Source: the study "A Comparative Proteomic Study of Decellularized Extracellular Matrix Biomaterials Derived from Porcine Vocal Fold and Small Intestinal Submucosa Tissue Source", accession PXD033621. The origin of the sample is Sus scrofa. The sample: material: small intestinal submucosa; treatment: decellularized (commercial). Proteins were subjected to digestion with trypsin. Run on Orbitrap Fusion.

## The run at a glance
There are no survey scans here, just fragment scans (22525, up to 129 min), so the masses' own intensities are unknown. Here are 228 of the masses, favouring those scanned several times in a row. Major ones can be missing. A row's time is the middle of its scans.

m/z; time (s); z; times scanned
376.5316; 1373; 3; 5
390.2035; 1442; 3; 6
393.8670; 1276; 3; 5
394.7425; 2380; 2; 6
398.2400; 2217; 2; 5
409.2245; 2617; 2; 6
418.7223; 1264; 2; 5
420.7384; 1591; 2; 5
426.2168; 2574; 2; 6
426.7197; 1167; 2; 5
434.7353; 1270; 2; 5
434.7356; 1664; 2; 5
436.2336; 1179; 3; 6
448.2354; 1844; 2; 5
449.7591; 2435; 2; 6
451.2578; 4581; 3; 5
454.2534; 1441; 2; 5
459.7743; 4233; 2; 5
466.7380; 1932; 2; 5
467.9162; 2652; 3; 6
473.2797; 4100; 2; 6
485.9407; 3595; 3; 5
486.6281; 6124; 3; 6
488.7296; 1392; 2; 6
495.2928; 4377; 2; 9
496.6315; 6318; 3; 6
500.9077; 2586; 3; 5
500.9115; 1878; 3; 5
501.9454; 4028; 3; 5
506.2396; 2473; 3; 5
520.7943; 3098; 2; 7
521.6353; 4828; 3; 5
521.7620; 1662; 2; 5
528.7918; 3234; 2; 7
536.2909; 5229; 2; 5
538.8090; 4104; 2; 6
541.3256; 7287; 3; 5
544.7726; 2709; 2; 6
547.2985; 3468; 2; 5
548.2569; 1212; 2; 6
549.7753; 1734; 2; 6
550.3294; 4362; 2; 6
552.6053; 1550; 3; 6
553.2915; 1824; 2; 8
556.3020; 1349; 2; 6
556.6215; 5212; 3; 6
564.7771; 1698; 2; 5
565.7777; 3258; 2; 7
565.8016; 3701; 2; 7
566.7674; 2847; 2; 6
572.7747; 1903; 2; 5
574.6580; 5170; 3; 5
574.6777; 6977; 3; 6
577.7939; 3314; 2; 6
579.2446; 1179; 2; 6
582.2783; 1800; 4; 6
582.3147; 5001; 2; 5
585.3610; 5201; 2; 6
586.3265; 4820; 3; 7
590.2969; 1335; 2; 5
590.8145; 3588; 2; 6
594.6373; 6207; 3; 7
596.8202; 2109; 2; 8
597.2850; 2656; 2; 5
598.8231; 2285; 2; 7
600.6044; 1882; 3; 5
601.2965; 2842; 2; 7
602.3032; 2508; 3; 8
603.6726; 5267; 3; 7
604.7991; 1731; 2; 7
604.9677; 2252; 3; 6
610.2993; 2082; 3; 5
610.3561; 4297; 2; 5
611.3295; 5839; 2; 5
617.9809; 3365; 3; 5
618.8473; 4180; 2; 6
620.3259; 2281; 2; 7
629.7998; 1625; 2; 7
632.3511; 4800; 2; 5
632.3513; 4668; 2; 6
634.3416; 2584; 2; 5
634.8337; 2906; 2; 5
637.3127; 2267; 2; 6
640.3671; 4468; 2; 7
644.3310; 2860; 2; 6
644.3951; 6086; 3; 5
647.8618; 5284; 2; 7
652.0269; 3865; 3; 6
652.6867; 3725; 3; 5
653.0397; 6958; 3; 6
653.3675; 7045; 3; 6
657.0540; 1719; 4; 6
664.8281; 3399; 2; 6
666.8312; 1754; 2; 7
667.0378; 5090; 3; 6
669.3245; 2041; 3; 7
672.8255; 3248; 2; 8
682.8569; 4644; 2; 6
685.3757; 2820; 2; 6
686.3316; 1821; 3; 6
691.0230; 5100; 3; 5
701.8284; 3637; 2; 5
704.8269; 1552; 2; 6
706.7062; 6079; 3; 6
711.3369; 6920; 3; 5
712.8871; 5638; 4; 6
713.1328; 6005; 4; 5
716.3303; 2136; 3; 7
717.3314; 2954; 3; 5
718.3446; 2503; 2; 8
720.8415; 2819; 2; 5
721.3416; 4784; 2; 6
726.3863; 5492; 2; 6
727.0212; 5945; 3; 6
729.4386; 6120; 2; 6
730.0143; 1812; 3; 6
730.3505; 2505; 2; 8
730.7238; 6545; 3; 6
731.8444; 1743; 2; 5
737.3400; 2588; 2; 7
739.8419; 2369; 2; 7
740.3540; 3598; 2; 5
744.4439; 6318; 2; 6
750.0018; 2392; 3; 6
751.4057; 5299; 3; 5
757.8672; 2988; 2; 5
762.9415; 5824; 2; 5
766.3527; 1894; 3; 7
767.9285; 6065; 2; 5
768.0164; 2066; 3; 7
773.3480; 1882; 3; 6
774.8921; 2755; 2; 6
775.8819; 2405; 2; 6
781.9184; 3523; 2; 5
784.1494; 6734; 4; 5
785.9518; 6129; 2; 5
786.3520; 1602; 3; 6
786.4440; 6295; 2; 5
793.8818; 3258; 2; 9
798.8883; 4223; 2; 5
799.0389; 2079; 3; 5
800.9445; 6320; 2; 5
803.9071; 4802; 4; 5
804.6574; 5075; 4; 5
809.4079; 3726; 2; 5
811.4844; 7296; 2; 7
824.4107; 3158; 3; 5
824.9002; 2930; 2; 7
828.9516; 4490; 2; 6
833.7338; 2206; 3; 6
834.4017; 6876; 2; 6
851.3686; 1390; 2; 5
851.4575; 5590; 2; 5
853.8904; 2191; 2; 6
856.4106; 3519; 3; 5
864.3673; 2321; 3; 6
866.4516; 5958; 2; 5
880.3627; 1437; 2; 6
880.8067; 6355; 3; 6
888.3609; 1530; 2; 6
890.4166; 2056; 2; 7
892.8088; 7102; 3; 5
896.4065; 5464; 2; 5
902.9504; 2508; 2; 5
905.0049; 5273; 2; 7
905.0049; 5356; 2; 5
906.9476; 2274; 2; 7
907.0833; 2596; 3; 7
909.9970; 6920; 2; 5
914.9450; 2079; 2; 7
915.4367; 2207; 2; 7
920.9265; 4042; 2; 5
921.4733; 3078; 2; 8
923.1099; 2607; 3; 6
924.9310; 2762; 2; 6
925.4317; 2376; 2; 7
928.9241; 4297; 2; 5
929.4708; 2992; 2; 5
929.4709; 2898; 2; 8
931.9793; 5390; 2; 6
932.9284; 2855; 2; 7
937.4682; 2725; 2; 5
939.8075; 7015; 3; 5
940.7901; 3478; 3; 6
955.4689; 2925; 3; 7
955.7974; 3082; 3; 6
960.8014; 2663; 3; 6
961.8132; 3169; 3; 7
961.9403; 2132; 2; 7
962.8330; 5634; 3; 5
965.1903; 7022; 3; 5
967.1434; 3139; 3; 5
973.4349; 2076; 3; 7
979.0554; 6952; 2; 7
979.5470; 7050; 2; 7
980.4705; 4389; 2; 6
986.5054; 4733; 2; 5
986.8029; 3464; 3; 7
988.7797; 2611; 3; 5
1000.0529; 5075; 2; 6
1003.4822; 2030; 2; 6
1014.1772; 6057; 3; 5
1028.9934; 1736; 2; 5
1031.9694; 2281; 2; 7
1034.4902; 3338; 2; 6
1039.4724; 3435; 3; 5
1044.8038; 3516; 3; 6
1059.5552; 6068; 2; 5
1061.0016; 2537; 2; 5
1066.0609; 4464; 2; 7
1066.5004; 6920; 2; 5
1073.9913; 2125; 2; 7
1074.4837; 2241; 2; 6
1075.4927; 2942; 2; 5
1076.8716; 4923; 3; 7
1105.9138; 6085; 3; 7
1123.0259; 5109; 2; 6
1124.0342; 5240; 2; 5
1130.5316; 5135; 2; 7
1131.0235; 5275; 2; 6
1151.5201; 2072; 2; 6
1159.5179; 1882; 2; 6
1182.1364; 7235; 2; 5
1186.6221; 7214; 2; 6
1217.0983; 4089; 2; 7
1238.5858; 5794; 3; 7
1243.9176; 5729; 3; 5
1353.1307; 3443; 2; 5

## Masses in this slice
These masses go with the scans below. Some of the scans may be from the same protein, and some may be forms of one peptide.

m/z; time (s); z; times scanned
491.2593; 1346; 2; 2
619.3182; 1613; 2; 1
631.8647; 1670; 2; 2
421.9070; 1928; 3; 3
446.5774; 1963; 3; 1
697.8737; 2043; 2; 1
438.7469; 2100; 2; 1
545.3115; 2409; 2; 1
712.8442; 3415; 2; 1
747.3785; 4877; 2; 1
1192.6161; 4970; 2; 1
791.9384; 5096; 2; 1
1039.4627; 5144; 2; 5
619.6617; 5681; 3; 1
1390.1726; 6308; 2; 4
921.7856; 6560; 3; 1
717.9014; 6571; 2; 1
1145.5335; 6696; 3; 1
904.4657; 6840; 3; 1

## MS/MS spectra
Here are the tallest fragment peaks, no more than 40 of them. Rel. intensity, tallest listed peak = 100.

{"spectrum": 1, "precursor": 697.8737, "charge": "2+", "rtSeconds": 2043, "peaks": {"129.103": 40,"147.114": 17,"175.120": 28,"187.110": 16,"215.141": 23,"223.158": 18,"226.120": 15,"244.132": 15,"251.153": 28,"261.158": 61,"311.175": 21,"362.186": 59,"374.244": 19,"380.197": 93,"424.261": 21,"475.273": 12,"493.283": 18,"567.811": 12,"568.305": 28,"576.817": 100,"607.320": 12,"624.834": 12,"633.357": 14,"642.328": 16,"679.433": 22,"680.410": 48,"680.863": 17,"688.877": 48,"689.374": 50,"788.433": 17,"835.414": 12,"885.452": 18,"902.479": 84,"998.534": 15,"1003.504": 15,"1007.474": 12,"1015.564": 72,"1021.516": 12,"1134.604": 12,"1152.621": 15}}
First choice: ELHLNNNK[Carboxymethyl]LNK (confidence 75%); none of these (confidence 25%)
Protein: Decorin (DCN, Q9XSD9), if the peptide is right
Fragment matches: 147.114 y1, 261.158 y2, 374.244 y3, 788.433 y6, 902.479 y7, 1015.564 y8, 1152.621 y9, 576.817 y9++, 633.357 y10++, 380.197 b3, 493.283 b4, 607.320 b5, 835.414 b7, 1021.516 b8, 1134.604 b9, 567.811 b9++, 624.834 b10++, 129.103 y1-H2O, 244.132 y2-NH3, 885.452 y7-NH3, 998.534 y8-NH3, 568.305 y9-NH3++, 362.186 b3-H2O, 475.273 b4-H2O, 1003.504 b8-H2O, 215.141 a2, 688.877 p-H2O++, 689.374 p-NH3++, 223.158 int. LH-CO, 251.153 int. LH

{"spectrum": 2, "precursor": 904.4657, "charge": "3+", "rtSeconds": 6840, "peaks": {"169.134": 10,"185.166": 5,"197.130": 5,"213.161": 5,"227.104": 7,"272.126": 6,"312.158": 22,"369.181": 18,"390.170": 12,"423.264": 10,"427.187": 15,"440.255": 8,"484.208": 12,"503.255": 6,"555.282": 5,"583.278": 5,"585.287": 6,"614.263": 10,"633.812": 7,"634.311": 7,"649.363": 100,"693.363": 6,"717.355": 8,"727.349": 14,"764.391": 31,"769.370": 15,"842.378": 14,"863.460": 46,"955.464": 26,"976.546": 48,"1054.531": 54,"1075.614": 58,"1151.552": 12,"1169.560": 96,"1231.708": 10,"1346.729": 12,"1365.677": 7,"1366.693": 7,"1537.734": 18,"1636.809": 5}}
First choice: DFVDHIDLVDPVDGVVLVDPEYLK (confidence 99%)
Protein: Beta-arrestin-1 (ARRB1, A0A286ZND1)
Fragment matches: 423.264 y3, 649.363 y5, 764.391 y6, 863.460 y7, 976.546 y8, 1075.614 y9, 1231.708 y11, 1346.729 y12, 614.263 b5, 727.349 b6, 842.378 b7, 955.464 b8, 1054.531 b9, 1169.560 b10, 585.287 b10++, 633.812 b11++, 1365.677 b12, 1537.734 b14, 769.370 b14++, 1636.809 b15, 1151.552 b10-H2O, 169.134 int. PV-CO, 185.166 int. LV-CO, 197.130 int. PV, 213.161 int. LV, 227.104 int. PE, 272.126 int. VDG, 312.158 int. VDP, 369.181 int. PVDG, 390.170 int. PEY, 427.187 int. DPVD, 503.255 int. PEYL, 634.311 b11++ 13C

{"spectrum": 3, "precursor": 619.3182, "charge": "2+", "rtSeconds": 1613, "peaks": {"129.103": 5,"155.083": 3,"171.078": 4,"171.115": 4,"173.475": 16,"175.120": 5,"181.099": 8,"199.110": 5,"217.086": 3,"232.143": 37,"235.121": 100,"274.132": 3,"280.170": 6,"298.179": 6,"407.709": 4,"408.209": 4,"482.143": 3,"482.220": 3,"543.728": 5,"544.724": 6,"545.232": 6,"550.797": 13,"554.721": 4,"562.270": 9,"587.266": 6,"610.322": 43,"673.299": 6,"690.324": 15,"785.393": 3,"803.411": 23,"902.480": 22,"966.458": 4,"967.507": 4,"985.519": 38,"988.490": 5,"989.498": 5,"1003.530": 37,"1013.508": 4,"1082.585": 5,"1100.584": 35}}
First choice: HPTVLQNTDGR (confidence 99%)
Protein: Inhibitor of carbonic anhydrase (INHCA, Q29545)
Fragment matches: 175.120 y1, 232.143 y2, 562.270 y5, 690.324 y6, 803.411 y7, 902.480 y8, 1003.530 y9, 1100.584 y10, 550.797 y10++, 235.121 b2, 545.232 y5-NH3, 673.299 y6-NH3, 785.393 y7-H2O, 985.519 y9-H2O, 988.490 b9-H2O, 610.322 p-H2O++, 171.115 int. PT-CO, 181.099 int. PT-H2O, 199.110 int. PT, 217.086 int. TD, 280.170 int. PTV-H2O, 298.179 int. PTV, 989.498 b9-H2O 13C

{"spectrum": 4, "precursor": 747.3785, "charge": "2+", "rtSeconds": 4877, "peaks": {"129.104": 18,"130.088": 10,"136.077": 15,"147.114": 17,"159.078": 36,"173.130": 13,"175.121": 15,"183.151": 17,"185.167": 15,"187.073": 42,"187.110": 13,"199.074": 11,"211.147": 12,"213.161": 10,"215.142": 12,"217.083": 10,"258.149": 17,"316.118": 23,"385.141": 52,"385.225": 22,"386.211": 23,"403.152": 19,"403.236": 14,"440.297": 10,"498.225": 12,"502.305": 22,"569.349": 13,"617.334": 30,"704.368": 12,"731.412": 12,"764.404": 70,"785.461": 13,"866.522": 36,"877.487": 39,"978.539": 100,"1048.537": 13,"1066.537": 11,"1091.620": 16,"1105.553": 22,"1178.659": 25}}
First choice: DAESITLFDVQQK (confidence 99%)
Protein: Coatomer subunit alpha (A0A8D1HYW8)
Fragment matches: 147.114 y1, 403.236 y3, 502.305 y4, 617.334 y5, 764.404 y6, 877.487 y7, 978.539 y8, 1091.620 y9, 1178.659 y10, 187.073 b2, 316.118 b3, 403.152 b4, 129.104 y1-H2O, 130.088 y1-NH3, 258.149 y2-NH3, 385.225 y3-H2O, 386.211 y3-NH3, 385.141 b4-H2O, 498.225 b5-H2O, 159.078 a2, 199.074 int. ES-H2O, 215.142 int. IT, 217.083 int. ES

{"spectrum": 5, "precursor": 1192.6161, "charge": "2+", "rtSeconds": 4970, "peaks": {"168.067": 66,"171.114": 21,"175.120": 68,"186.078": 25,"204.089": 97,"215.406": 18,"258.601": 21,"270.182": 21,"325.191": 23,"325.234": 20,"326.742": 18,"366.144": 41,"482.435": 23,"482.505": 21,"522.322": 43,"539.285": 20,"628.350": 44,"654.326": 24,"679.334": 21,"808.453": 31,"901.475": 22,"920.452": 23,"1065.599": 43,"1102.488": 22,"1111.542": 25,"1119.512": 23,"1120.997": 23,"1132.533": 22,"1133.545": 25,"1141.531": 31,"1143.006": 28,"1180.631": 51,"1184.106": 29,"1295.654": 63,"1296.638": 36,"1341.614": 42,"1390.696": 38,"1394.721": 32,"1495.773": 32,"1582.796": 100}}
First choice: LGLGFNSISTVDN[Deamidated]GSLANTPHLR (confidence 90%)
Protein: Decorin (DCN, Q9XSD9)
Fragment matches: 175.120 y1, 522.322 y4, 808.453 y7, 1065.599 y10, 1180.631 y11, 1295.654 y12, 1394.721 y13, 1495.773 y14, 1582.796 y15, 171.114 b2, 1184.106 p-NH3++

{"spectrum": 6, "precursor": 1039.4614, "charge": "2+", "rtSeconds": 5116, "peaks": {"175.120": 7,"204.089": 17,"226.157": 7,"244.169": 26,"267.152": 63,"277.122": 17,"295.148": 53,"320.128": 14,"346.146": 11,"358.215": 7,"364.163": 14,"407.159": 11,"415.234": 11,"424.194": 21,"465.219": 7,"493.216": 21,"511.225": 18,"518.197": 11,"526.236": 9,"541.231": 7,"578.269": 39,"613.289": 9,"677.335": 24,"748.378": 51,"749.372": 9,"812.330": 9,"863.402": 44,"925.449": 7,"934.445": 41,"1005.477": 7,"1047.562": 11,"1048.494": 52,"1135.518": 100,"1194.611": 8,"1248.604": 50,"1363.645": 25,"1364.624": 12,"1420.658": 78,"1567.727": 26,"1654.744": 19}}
First choice: none found

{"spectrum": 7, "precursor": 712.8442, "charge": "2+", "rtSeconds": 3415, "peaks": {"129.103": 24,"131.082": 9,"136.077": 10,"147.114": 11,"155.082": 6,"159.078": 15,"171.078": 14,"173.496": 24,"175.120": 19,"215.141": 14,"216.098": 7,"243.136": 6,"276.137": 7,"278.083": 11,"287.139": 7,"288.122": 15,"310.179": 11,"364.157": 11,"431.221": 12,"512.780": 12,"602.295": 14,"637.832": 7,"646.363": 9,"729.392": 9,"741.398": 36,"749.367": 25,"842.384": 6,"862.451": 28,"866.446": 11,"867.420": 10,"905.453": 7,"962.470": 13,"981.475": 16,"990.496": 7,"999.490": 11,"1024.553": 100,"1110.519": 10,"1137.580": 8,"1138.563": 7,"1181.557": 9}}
First choice: SAEFQLFSSSHGK (confidence 99%)
Protein: Inhibitor of carbonic anhydrase (INHCA, Q29545)
Fragment matches: 147.114 y1, 602.295 y6, 749.367 y7, 862.451 y8, 1137.580 y10, 159.078 b2, 288.122 b3, 129.103 y1-H2O, 131.082 a2

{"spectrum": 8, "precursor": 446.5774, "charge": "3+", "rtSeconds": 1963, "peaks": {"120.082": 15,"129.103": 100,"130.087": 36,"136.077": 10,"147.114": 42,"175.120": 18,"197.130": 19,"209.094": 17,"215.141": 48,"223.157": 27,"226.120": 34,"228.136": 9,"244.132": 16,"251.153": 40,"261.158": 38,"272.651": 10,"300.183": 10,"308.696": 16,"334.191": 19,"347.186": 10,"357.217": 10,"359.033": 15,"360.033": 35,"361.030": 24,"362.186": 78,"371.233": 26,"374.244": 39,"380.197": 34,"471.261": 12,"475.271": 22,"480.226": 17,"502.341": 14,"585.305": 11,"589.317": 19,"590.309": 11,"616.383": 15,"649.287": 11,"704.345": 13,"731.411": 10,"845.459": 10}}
First choice: ELHLNN[Deamidated]NKLNK (confidence 98%)
Protein: Decorin (DCN, Q9XSD9)
Fragment matches: 147.114 y1, 261.158 y2, 374.244 y3, 502.341 y4, 616.383 y5, 308.696 y5++, 731.411 y6, 845.459 y7, 380.197 b3, 129.103 y1-H2O, 130.087 y1-NH3, 244.132 y2-NH3, 357.217 y3-NH3, 300.183 y5-NH3++, 471.261 y8-NH3++, 362.186 b3-H2O, 475.271 b4-H2O, 589.317 b5-H2O, 704.345 b6-H2O, 215.141 a2, 223.157 int. LH-CO, 228.136 int. LN, 251.153 int. LH, 480.226 int. HLNN[Deamidated]

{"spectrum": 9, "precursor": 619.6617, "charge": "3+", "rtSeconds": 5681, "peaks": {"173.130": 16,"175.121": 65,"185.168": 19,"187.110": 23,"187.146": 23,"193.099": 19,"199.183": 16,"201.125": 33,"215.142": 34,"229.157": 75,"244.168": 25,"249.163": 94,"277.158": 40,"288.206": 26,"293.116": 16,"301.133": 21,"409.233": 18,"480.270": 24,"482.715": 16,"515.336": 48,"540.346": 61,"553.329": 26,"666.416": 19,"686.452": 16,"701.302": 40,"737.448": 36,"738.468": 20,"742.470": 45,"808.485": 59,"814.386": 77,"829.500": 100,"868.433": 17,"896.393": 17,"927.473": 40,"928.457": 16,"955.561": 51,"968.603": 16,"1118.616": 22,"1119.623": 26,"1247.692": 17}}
First choice: LYLGYEYFAAIQHLR (confidence 99%)
Protein: Inhibitor of carbonic anhydrase (INHCA, Q29545)
Fragment matches: 175.121 y1, 288.206 y2, 553.329 y4, 666.416 y5, 737.448 y6, 808.485 y7, 955.561 y8, 1118.616 y9, 277.158 b2, 249.163 a2, 1119.623 y9 13C

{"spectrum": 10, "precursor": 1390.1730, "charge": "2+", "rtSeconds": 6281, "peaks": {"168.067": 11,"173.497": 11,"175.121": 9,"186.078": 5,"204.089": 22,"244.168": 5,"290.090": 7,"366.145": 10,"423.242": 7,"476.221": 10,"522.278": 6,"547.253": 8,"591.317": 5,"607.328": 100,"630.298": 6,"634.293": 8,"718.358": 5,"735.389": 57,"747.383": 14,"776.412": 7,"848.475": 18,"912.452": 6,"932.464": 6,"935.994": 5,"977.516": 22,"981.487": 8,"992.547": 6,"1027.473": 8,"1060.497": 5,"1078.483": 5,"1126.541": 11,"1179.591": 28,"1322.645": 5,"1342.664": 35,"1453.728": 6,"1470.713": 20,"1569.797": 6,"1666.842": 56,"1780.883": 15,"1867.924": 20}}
First choice: ASYSGVSLFSNPVQYW[Oxidation]EIQPSTFR (confidence 90%)
Protein: Decorin (DCN, Q9XSD9)
Fragment matches: 175.121 y1, 423.242 y3, 607.328 y5, 735.389 y6, 848.475 y7, 977.516 y8, 1179.591 y9, 1342.664 y10, 1470.713 y11, 1569.797 y12, 1666.842 y13, 1780.883 y14, 1867.924 y15, 912.452 b9, 718.358 y6-NH3, 547.253 b6-H2O, 634.293 b7-H2O, 747.383 b8-H2O, 981.487 b10-H2O

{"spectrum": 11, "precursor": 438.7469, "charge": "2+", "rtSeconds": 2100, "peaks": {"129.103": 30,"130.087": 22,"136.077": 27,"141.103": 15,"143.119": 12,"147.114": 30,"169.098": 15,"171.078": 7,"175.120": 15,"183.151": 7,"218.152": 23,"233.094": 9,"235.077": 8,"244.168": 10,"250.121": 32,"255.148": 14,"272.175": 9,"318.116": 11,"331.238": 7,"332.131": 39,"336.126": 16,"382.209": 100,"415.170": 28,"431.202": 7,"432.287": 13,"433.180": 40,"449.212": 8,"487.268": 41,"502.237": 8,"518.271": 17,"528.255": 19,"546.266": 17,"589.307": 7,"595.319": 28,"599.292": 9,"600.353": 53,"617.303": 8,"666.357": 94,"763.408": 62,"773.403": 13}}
First choice: IPAM[Dioxidation]TIAK (confidence 90%)
Protein: 60 kDa heat shock protein, mitochondrial (F1SMZ7)
Fragment matches: 147.114 y1, 218.152 y2, 331.238 y3, 432.287 y4, 595.319 y5, 666.357 y6, 763.408 y7, 382.209 y7++, 546.266 b5, 129.103 y1-H2O, 130.087 y1-NH3, 528.255 b5-H2O, 183.151 a2, 518.271 a5, 141.103 int. PA-CO, 169.098 int. PA, 235.077 int. AM[Dioxidation], 318.116 int. AM[Dioxidation]T-H2O, 332.131 int. PAM[Dioxidation], 336.126 int. AM[Dioxidation]T, 433.180 int. PAM[Dioxidation]T, 449.212 int. AM[Dioxidation]TI, 617.303 int. PAM[Dioxidation]TIA

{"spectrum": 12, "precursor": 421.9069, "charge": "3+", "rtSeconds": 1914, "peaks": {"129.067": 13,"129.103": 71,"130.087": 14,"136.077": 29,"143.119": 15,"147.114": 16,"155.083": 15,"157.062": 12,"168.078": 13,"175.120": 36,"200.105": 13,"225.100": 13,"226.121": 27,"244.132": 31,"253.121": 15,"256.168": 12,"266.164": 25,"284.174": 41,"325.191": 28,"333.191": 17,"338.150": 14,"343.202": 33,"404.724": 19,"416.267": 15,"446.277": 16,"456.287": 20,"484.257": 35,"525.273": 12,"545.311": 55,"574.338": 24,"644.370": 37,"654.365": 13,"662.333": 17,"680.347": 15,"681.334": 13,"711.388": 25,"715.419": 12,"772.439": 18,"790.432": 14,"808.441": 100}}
First choice: LN[Deamidated]KVPGGLAEHK (confidence 95%)
Protein: Decorin (DCN, Q9XSD9)
Fragment matches: 147.114 y1, 284.174 y2, 484.257 y4, 654.365 y6, 711.388 y7, 808.441 y8, 404.724 y8++, 456.287 b4, 129.103 y1-H2O, 130.087 y1-NH3, 266.164 y2-H2O, 790.432 y8-H2O, 325.191 b7-H2O++, 338.150 int. AEH, 343.202 int. N[Deamidated]KV, 525.273 int. PGGLAE

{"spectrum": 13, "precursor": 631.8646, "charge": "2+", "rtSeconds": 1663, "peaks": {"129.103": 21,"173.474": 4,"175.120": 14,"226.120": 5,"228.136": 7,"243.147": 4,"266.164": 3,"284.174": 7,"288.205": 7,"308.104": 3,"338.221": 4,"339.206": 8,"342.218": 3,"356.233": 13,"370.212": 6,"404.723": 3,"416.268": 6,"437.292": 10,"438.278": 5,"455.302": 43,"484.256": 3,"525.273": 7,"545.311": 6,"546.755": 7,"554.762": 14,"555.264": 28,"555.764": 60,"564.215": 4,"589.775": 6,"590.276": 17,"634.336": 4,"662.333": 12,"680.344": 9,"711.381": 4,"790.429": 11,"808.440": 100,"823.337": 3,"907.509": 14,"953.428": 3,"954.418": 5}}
Compared with scan 12, this peptide measures about 0.98 Da lighter. Shared peaks include that scan's y2, y4, y7, y8 and y8++. Shifted by that mass: scan 12's b4 to 455.302.
First choice: LNKVPGGLAEHK (confidence 99%)
Protein: Decorin (DCN, Q9XSD9)
Fragment matches: 284.174 y2, 484.256 y4, 711.381 y7, 808.440 y8, 404.723 y8++, 907.509 y9, 228.136 b2, 356.233 b3, 455.302 b4, 129.103 y1-H2O, 266.164 y2-H2O, 790.429 y8-H2O, 338.221 b3-H2O, 339.206 b3-NH3, 437.292 b4-H2O, 438.278 b4-NH3, 243.147 int. NK, 342.218 int. NKV, 525.273 int. PGGLAE

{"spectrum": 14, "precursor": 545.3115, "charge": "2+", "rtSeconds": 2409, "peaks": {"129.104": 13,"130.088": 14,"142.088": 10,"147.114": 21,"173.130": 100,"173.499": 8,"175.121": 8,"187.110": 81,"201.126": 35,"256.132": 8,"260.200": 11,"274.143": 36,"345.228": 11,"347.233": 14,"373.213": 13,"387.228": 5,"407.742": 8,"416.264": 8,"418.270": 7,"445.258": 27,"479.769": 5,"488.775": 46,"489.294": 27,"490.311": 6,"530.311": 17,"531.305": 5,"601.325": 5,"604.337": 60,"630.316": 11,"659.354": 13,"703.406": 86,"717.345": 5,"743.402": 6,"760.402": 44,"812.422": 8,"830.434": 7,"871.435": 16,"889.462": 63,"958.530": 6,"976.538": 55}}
First choice: ISK[Carboxymethyl]VDAASLK (confidence 75%); none of these (confidence 25%)
Protein: Decorin (DCN, Q9XSD9), if the peptide is right
Fragment matches: 147.114 y1, 260.200 y2, 347.233 y3, 418.270 y4, 604.337 y6, 703.406 y7, 445.258 y8++, 976.538 y9, 488.775 y9++, 201.126 b2, 387.228 b3, 601.325 b5, 743.402 b7, 830.434 b8, 129.104 y1-H2O, 130.088 y1-NH3, 958.530 y9-H2O, 479.769 y9-H2O++, 812.422 b8-H2O, 173.130 a2, 256.132 int. SK[Carboxymethyl]-H2O, 274.143 int. SK[Carboxymethyl], 373.213 int. SK[Carboxymethyl]V

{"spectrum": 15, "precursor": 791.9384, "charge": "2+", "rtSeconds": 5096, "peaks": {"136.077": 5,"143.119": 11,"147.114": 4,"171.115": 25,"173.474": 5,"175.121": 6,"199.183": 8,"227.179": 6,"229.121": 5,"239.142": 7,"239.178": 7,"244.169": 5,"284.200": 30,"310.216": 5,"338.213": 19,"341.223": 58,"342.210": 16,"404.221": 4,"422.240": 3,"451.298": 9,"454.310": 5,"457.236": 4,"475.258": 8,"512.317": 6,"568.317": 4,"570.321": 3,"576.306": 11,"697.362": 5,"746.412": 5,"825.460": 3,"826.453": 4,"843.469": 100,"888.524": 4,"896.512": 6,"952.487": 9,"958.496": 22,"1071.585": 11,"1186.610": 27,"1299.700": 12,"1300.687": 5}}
First choice: AVLLDLDPGLTAQEK (confidence 99%)
Protein: Syndecan (A0A8D1NXR3)
Fragment matches: 147.114 y1, 404.221 y3, 475.258 y4, 576.306 y5, 746.412 y7, 843.469 y8, 422.240 y8++, 958.496 y9, 1071.585 y10, 1186.610 y11, 1299.700 y12, 171.115 b2, 284.200 b3, 512.317 b5, 825.460 y8-H2O, 826.453 y8-NH3, 143.119 a2, 199.183 int. LL-CO, 227.179 int. LL, 229.121 int. LD, 342.210 int. LLD, 457.236 int. LDLD, 568.317 int. PGLTAQ

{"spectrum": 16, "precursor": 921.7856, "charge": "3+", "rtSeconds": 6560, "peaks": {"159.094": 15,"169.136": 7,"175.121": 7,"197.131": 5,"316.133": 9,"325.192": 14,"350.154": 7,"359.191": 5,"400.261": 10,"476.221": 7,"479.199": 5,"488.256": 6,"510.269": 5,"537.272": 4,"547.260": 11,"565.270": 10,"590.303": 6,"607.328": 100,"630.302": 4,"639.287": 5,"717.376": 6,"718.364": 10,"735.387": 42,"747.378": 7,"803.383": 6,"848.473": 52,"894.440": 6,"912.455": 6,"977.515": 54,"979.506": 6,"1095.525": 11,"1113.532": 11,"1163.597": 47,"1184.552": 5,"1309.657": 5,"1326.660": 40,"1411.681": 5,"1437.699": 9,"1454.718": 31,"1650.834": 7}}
Compared with scan 10, the neutral mass is about 16.00 Da lighter. Shared peaks include scan 10's b9, y1, y5, y6, y7 and y8. Moved by the same mass: that scan's y9 to 1163.597, y10 to 1326.660, y11 to 1454.718, y13 to 1650.834.
First choice: ASYSGVSLFSNPVQYWEIQPSTFR (confidence 99%)
Protein: Decorin (DCN, Q9XSD9)
Fragment matches: 175.121 y1, 510.269 y4, 607.328 y5, 735.387 y6, 848.473 y7, 977.515 y8, 1163.597 y9, 1326.660 y10, 1454.718 y11, 1650.834 y13, 565.270 b6, 912.455 b9, 1113.532 b11, 1309.657 b13, 1437.699 b14, 590.303 y5-NH3, 717.376 y6-H2O, 718.364 y6-NH3, 359.191 y6-H2O++, 547.260 b6-H2O, 747.378 b8-H2O, 894.440 b9-H2O, 1095.525 b11-H2O, 537.272 a6, 169.136 int. PV-CO, 197.131 int. PV, 316.133 int. WE, 325.192 int. PVQ, 350.154 int. YW, 479.199 int. YWE, 488.256 int. PVQY, 803.383 int. PVQYWE, 159.094 imm(W)

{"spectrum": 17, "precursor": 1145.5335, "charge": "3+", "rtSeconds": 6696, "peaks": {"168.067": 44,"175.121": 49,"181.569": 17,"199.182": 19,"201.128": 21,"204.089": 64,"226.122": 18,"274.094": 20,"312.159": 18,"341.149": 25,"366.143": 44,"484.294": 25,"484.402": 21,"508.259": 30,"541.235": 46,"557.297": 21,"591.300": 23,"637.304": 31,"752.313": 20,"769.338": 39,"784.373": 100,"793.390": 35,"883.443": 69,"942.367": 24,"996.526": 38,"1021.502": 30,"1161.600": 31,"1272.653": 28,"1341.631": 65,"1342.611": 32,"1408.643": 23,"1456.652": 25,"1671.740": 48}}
First choice: EVPENEAPVDTNLIELDTNDDDIVFEDFAR (confidence 90%)
Protein: Beta-arrestin-1 (ARRB1, A0A286ZND1)
Fragment matches: 175.121 y1, 508.259 y4, 637.304 y5, 784.373 y6, 883.443 y7, 996.526 y8, 1671.740 y14, 769.338 b7, 752.313 b7-NH3, 201.128 a2, 312.159 int. PVD, 341.149 int. PEN, 541.235 int. PENEA

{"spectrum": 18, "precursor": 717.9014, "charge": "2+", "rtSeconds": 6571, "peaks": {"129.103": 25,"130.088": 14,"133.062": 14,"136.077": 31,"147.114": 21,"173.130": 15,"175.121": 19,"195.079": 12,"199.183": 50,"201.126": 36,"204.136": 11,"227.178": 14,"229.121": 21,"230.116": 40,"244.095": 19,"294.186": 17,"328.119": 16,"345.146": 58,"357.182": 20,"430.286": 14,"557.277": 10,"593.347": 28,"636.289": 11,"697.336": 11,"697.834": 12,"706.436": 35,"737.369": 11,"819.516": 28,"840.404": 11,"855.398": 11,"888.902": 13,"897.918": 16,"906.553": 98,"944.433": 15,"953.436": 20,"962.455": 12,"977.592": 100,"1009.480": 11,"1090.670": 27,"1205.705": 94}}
First choice: TQDLASLLYAIAR (confidence 99%)
Protein: Aminopeptidase (A0A8D0V019)
Fragment matches: 175.121 y1, 430.286 y4, 593.347 y5, 706.436 y6, 819.516 y7, 906.553 y8, 977.592 y9, 1090.670 y10, 1205.705 y11, 230.116 b2, 345.146 b3, 328.119 b3-NH3, 173.130 int. SL-CO, 199.183 int. LL-CO, 201.126 int. SL, 227.178 int. LL, 229.121 int. DL, 244.095 int. QD, 357.182 int. QDL, 136.077 imm(Y)

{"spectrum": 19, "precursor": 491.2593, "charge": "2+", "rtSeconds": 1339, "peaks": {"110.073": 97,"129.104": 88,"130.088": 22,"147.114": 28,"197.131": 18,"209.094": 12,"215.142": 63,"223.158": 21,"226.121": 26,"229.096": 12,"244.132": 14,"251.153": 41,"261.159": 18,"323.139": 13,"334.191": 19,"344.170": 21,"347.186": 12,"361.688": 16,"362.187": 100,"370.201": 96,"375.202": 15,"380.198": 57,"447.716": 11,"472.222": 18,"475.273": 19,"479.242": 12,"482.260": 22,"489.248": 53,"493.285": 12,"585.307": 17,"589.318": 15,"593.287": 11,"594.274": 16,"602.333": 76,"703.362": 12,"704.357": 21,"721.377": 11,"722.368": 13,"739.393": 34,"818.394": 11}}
Compared with scan 8, this peptide measures about 356.21 Da lighter. Recurring here: scan 8's b3, y1 and y2. Shifted by that mass: that scan's y6 to 375.202 (y3 here), y7 to 489.248 (y4 here).
First choice: ELHLNNNK (confidence 99%)
Protein: Decorin (DCN, Q9XSD9)
Fragment matches: 147.114 y1, 261.159 y2, 375.202 y3, 489.248 y4, 602.333 y5, 739.393 y6, 370.201 y6++, 380.198 b3, 493.285 b4, 721.377 b6, 129.104 y1-H2O, 130.088 y1-NH3, 244.132 y2-NH3, 472.222 y4-NH3, 585.307 y5-NH3, 722.368 y6-NH3, 361.688 y6-NH3++, 362.187 b3-H2O, 475.273 b4-H2O, 589.318 b5-H2O, 703.362 b6-H2O, 818.394 b7-NH3, 215.142 a2, 482.260 p-H2O++, 223.158 int. LH-CO, 229.096 int. NN, 251.153 int. LH, 479.242 int. HLNN, 110.073 imm(H)

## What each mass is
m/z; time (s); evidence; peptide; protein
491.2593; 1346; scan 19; ELHLNNNK; DCN
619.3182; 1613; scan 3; HPTVLQNTDGR; INHCA
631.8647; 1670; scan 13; LNKVPGGLAEHK; DCN
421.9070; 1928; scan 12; LN[Deamidated]KVPGGLAEHK; DCN
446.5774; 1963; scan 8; ELHLNN[Deamidated]NKLNK; DCN
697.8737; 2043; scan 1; ELHLNNNK[Carboxymethyl]LNK (uncertain); DCN, if the peptide is right
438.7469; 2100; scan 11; IPAM[Dioxidation]TIAK; 60 kDa heat shock protein, mitochondrial (F1SMZ7)
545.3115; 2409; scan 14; ISK[Carboxymethyl]VDAASLK (uncertain); DCN, if the peptide is right
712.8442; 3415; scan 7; SAEFQLFSSSHGK; INHCA
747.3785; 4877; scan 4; DAESITLFDVQQK; Coatomer subunit alpha (A0A8D1HYW8)
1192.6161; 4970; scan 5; LGLGFNSISTVDN[Deamidated]GSLANTPHLR; DCN
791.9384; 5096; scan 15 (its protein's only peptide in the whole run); AVLLDLDPGLTAQEK; Syndecan (A0A8D1NXR3) (rests on one peptide)
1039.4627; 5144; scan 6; unassigned; -
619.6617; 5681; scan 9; LYLGYEYFAAIQHLR; INHCA
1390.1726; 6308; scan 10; ASYSGVSLFSNPVQYW[Oxidation]EIQPSTFR; DCN
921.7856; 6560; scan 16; ASYSGVSLFSNPVQYWEIQPSTFR; DCN
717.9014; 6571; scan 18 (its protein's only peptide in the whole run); TQDLASLLYAIAR; Aminopeptidase (A0A8D0V019) (rests on one peptide)
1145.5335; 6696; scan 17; EVPENEAPVDTNLIELDTNDDDIVFEDFAR; ARRB1
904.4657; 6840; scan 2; DFVDHIDLVDPVDGVVLVDPEYLK; ARRB1

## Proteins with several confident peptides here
- Scans 2 and 17: 2 peptides of Beta-arrestin-1 (ARRB1, A0A286ZND1). These scans cover residues 215-238 and 553-582 of its 607 residues.
- Scans 3, 7 and 9: 3 peptides of Inhibitor of carbonic anhydrase (INHCA, Q29545). These scans cover residues 298-310, 332-346 and 561-571 of its 704 residues.
- Scans 5, 8, 10, 12, 13, 16 and 19: 5 peptides of Decorin (DCN, Q9XSD9). These scans cover residues 251-293 and 323-346 of its 360 residues. Scans 1 and 14 may belong here too.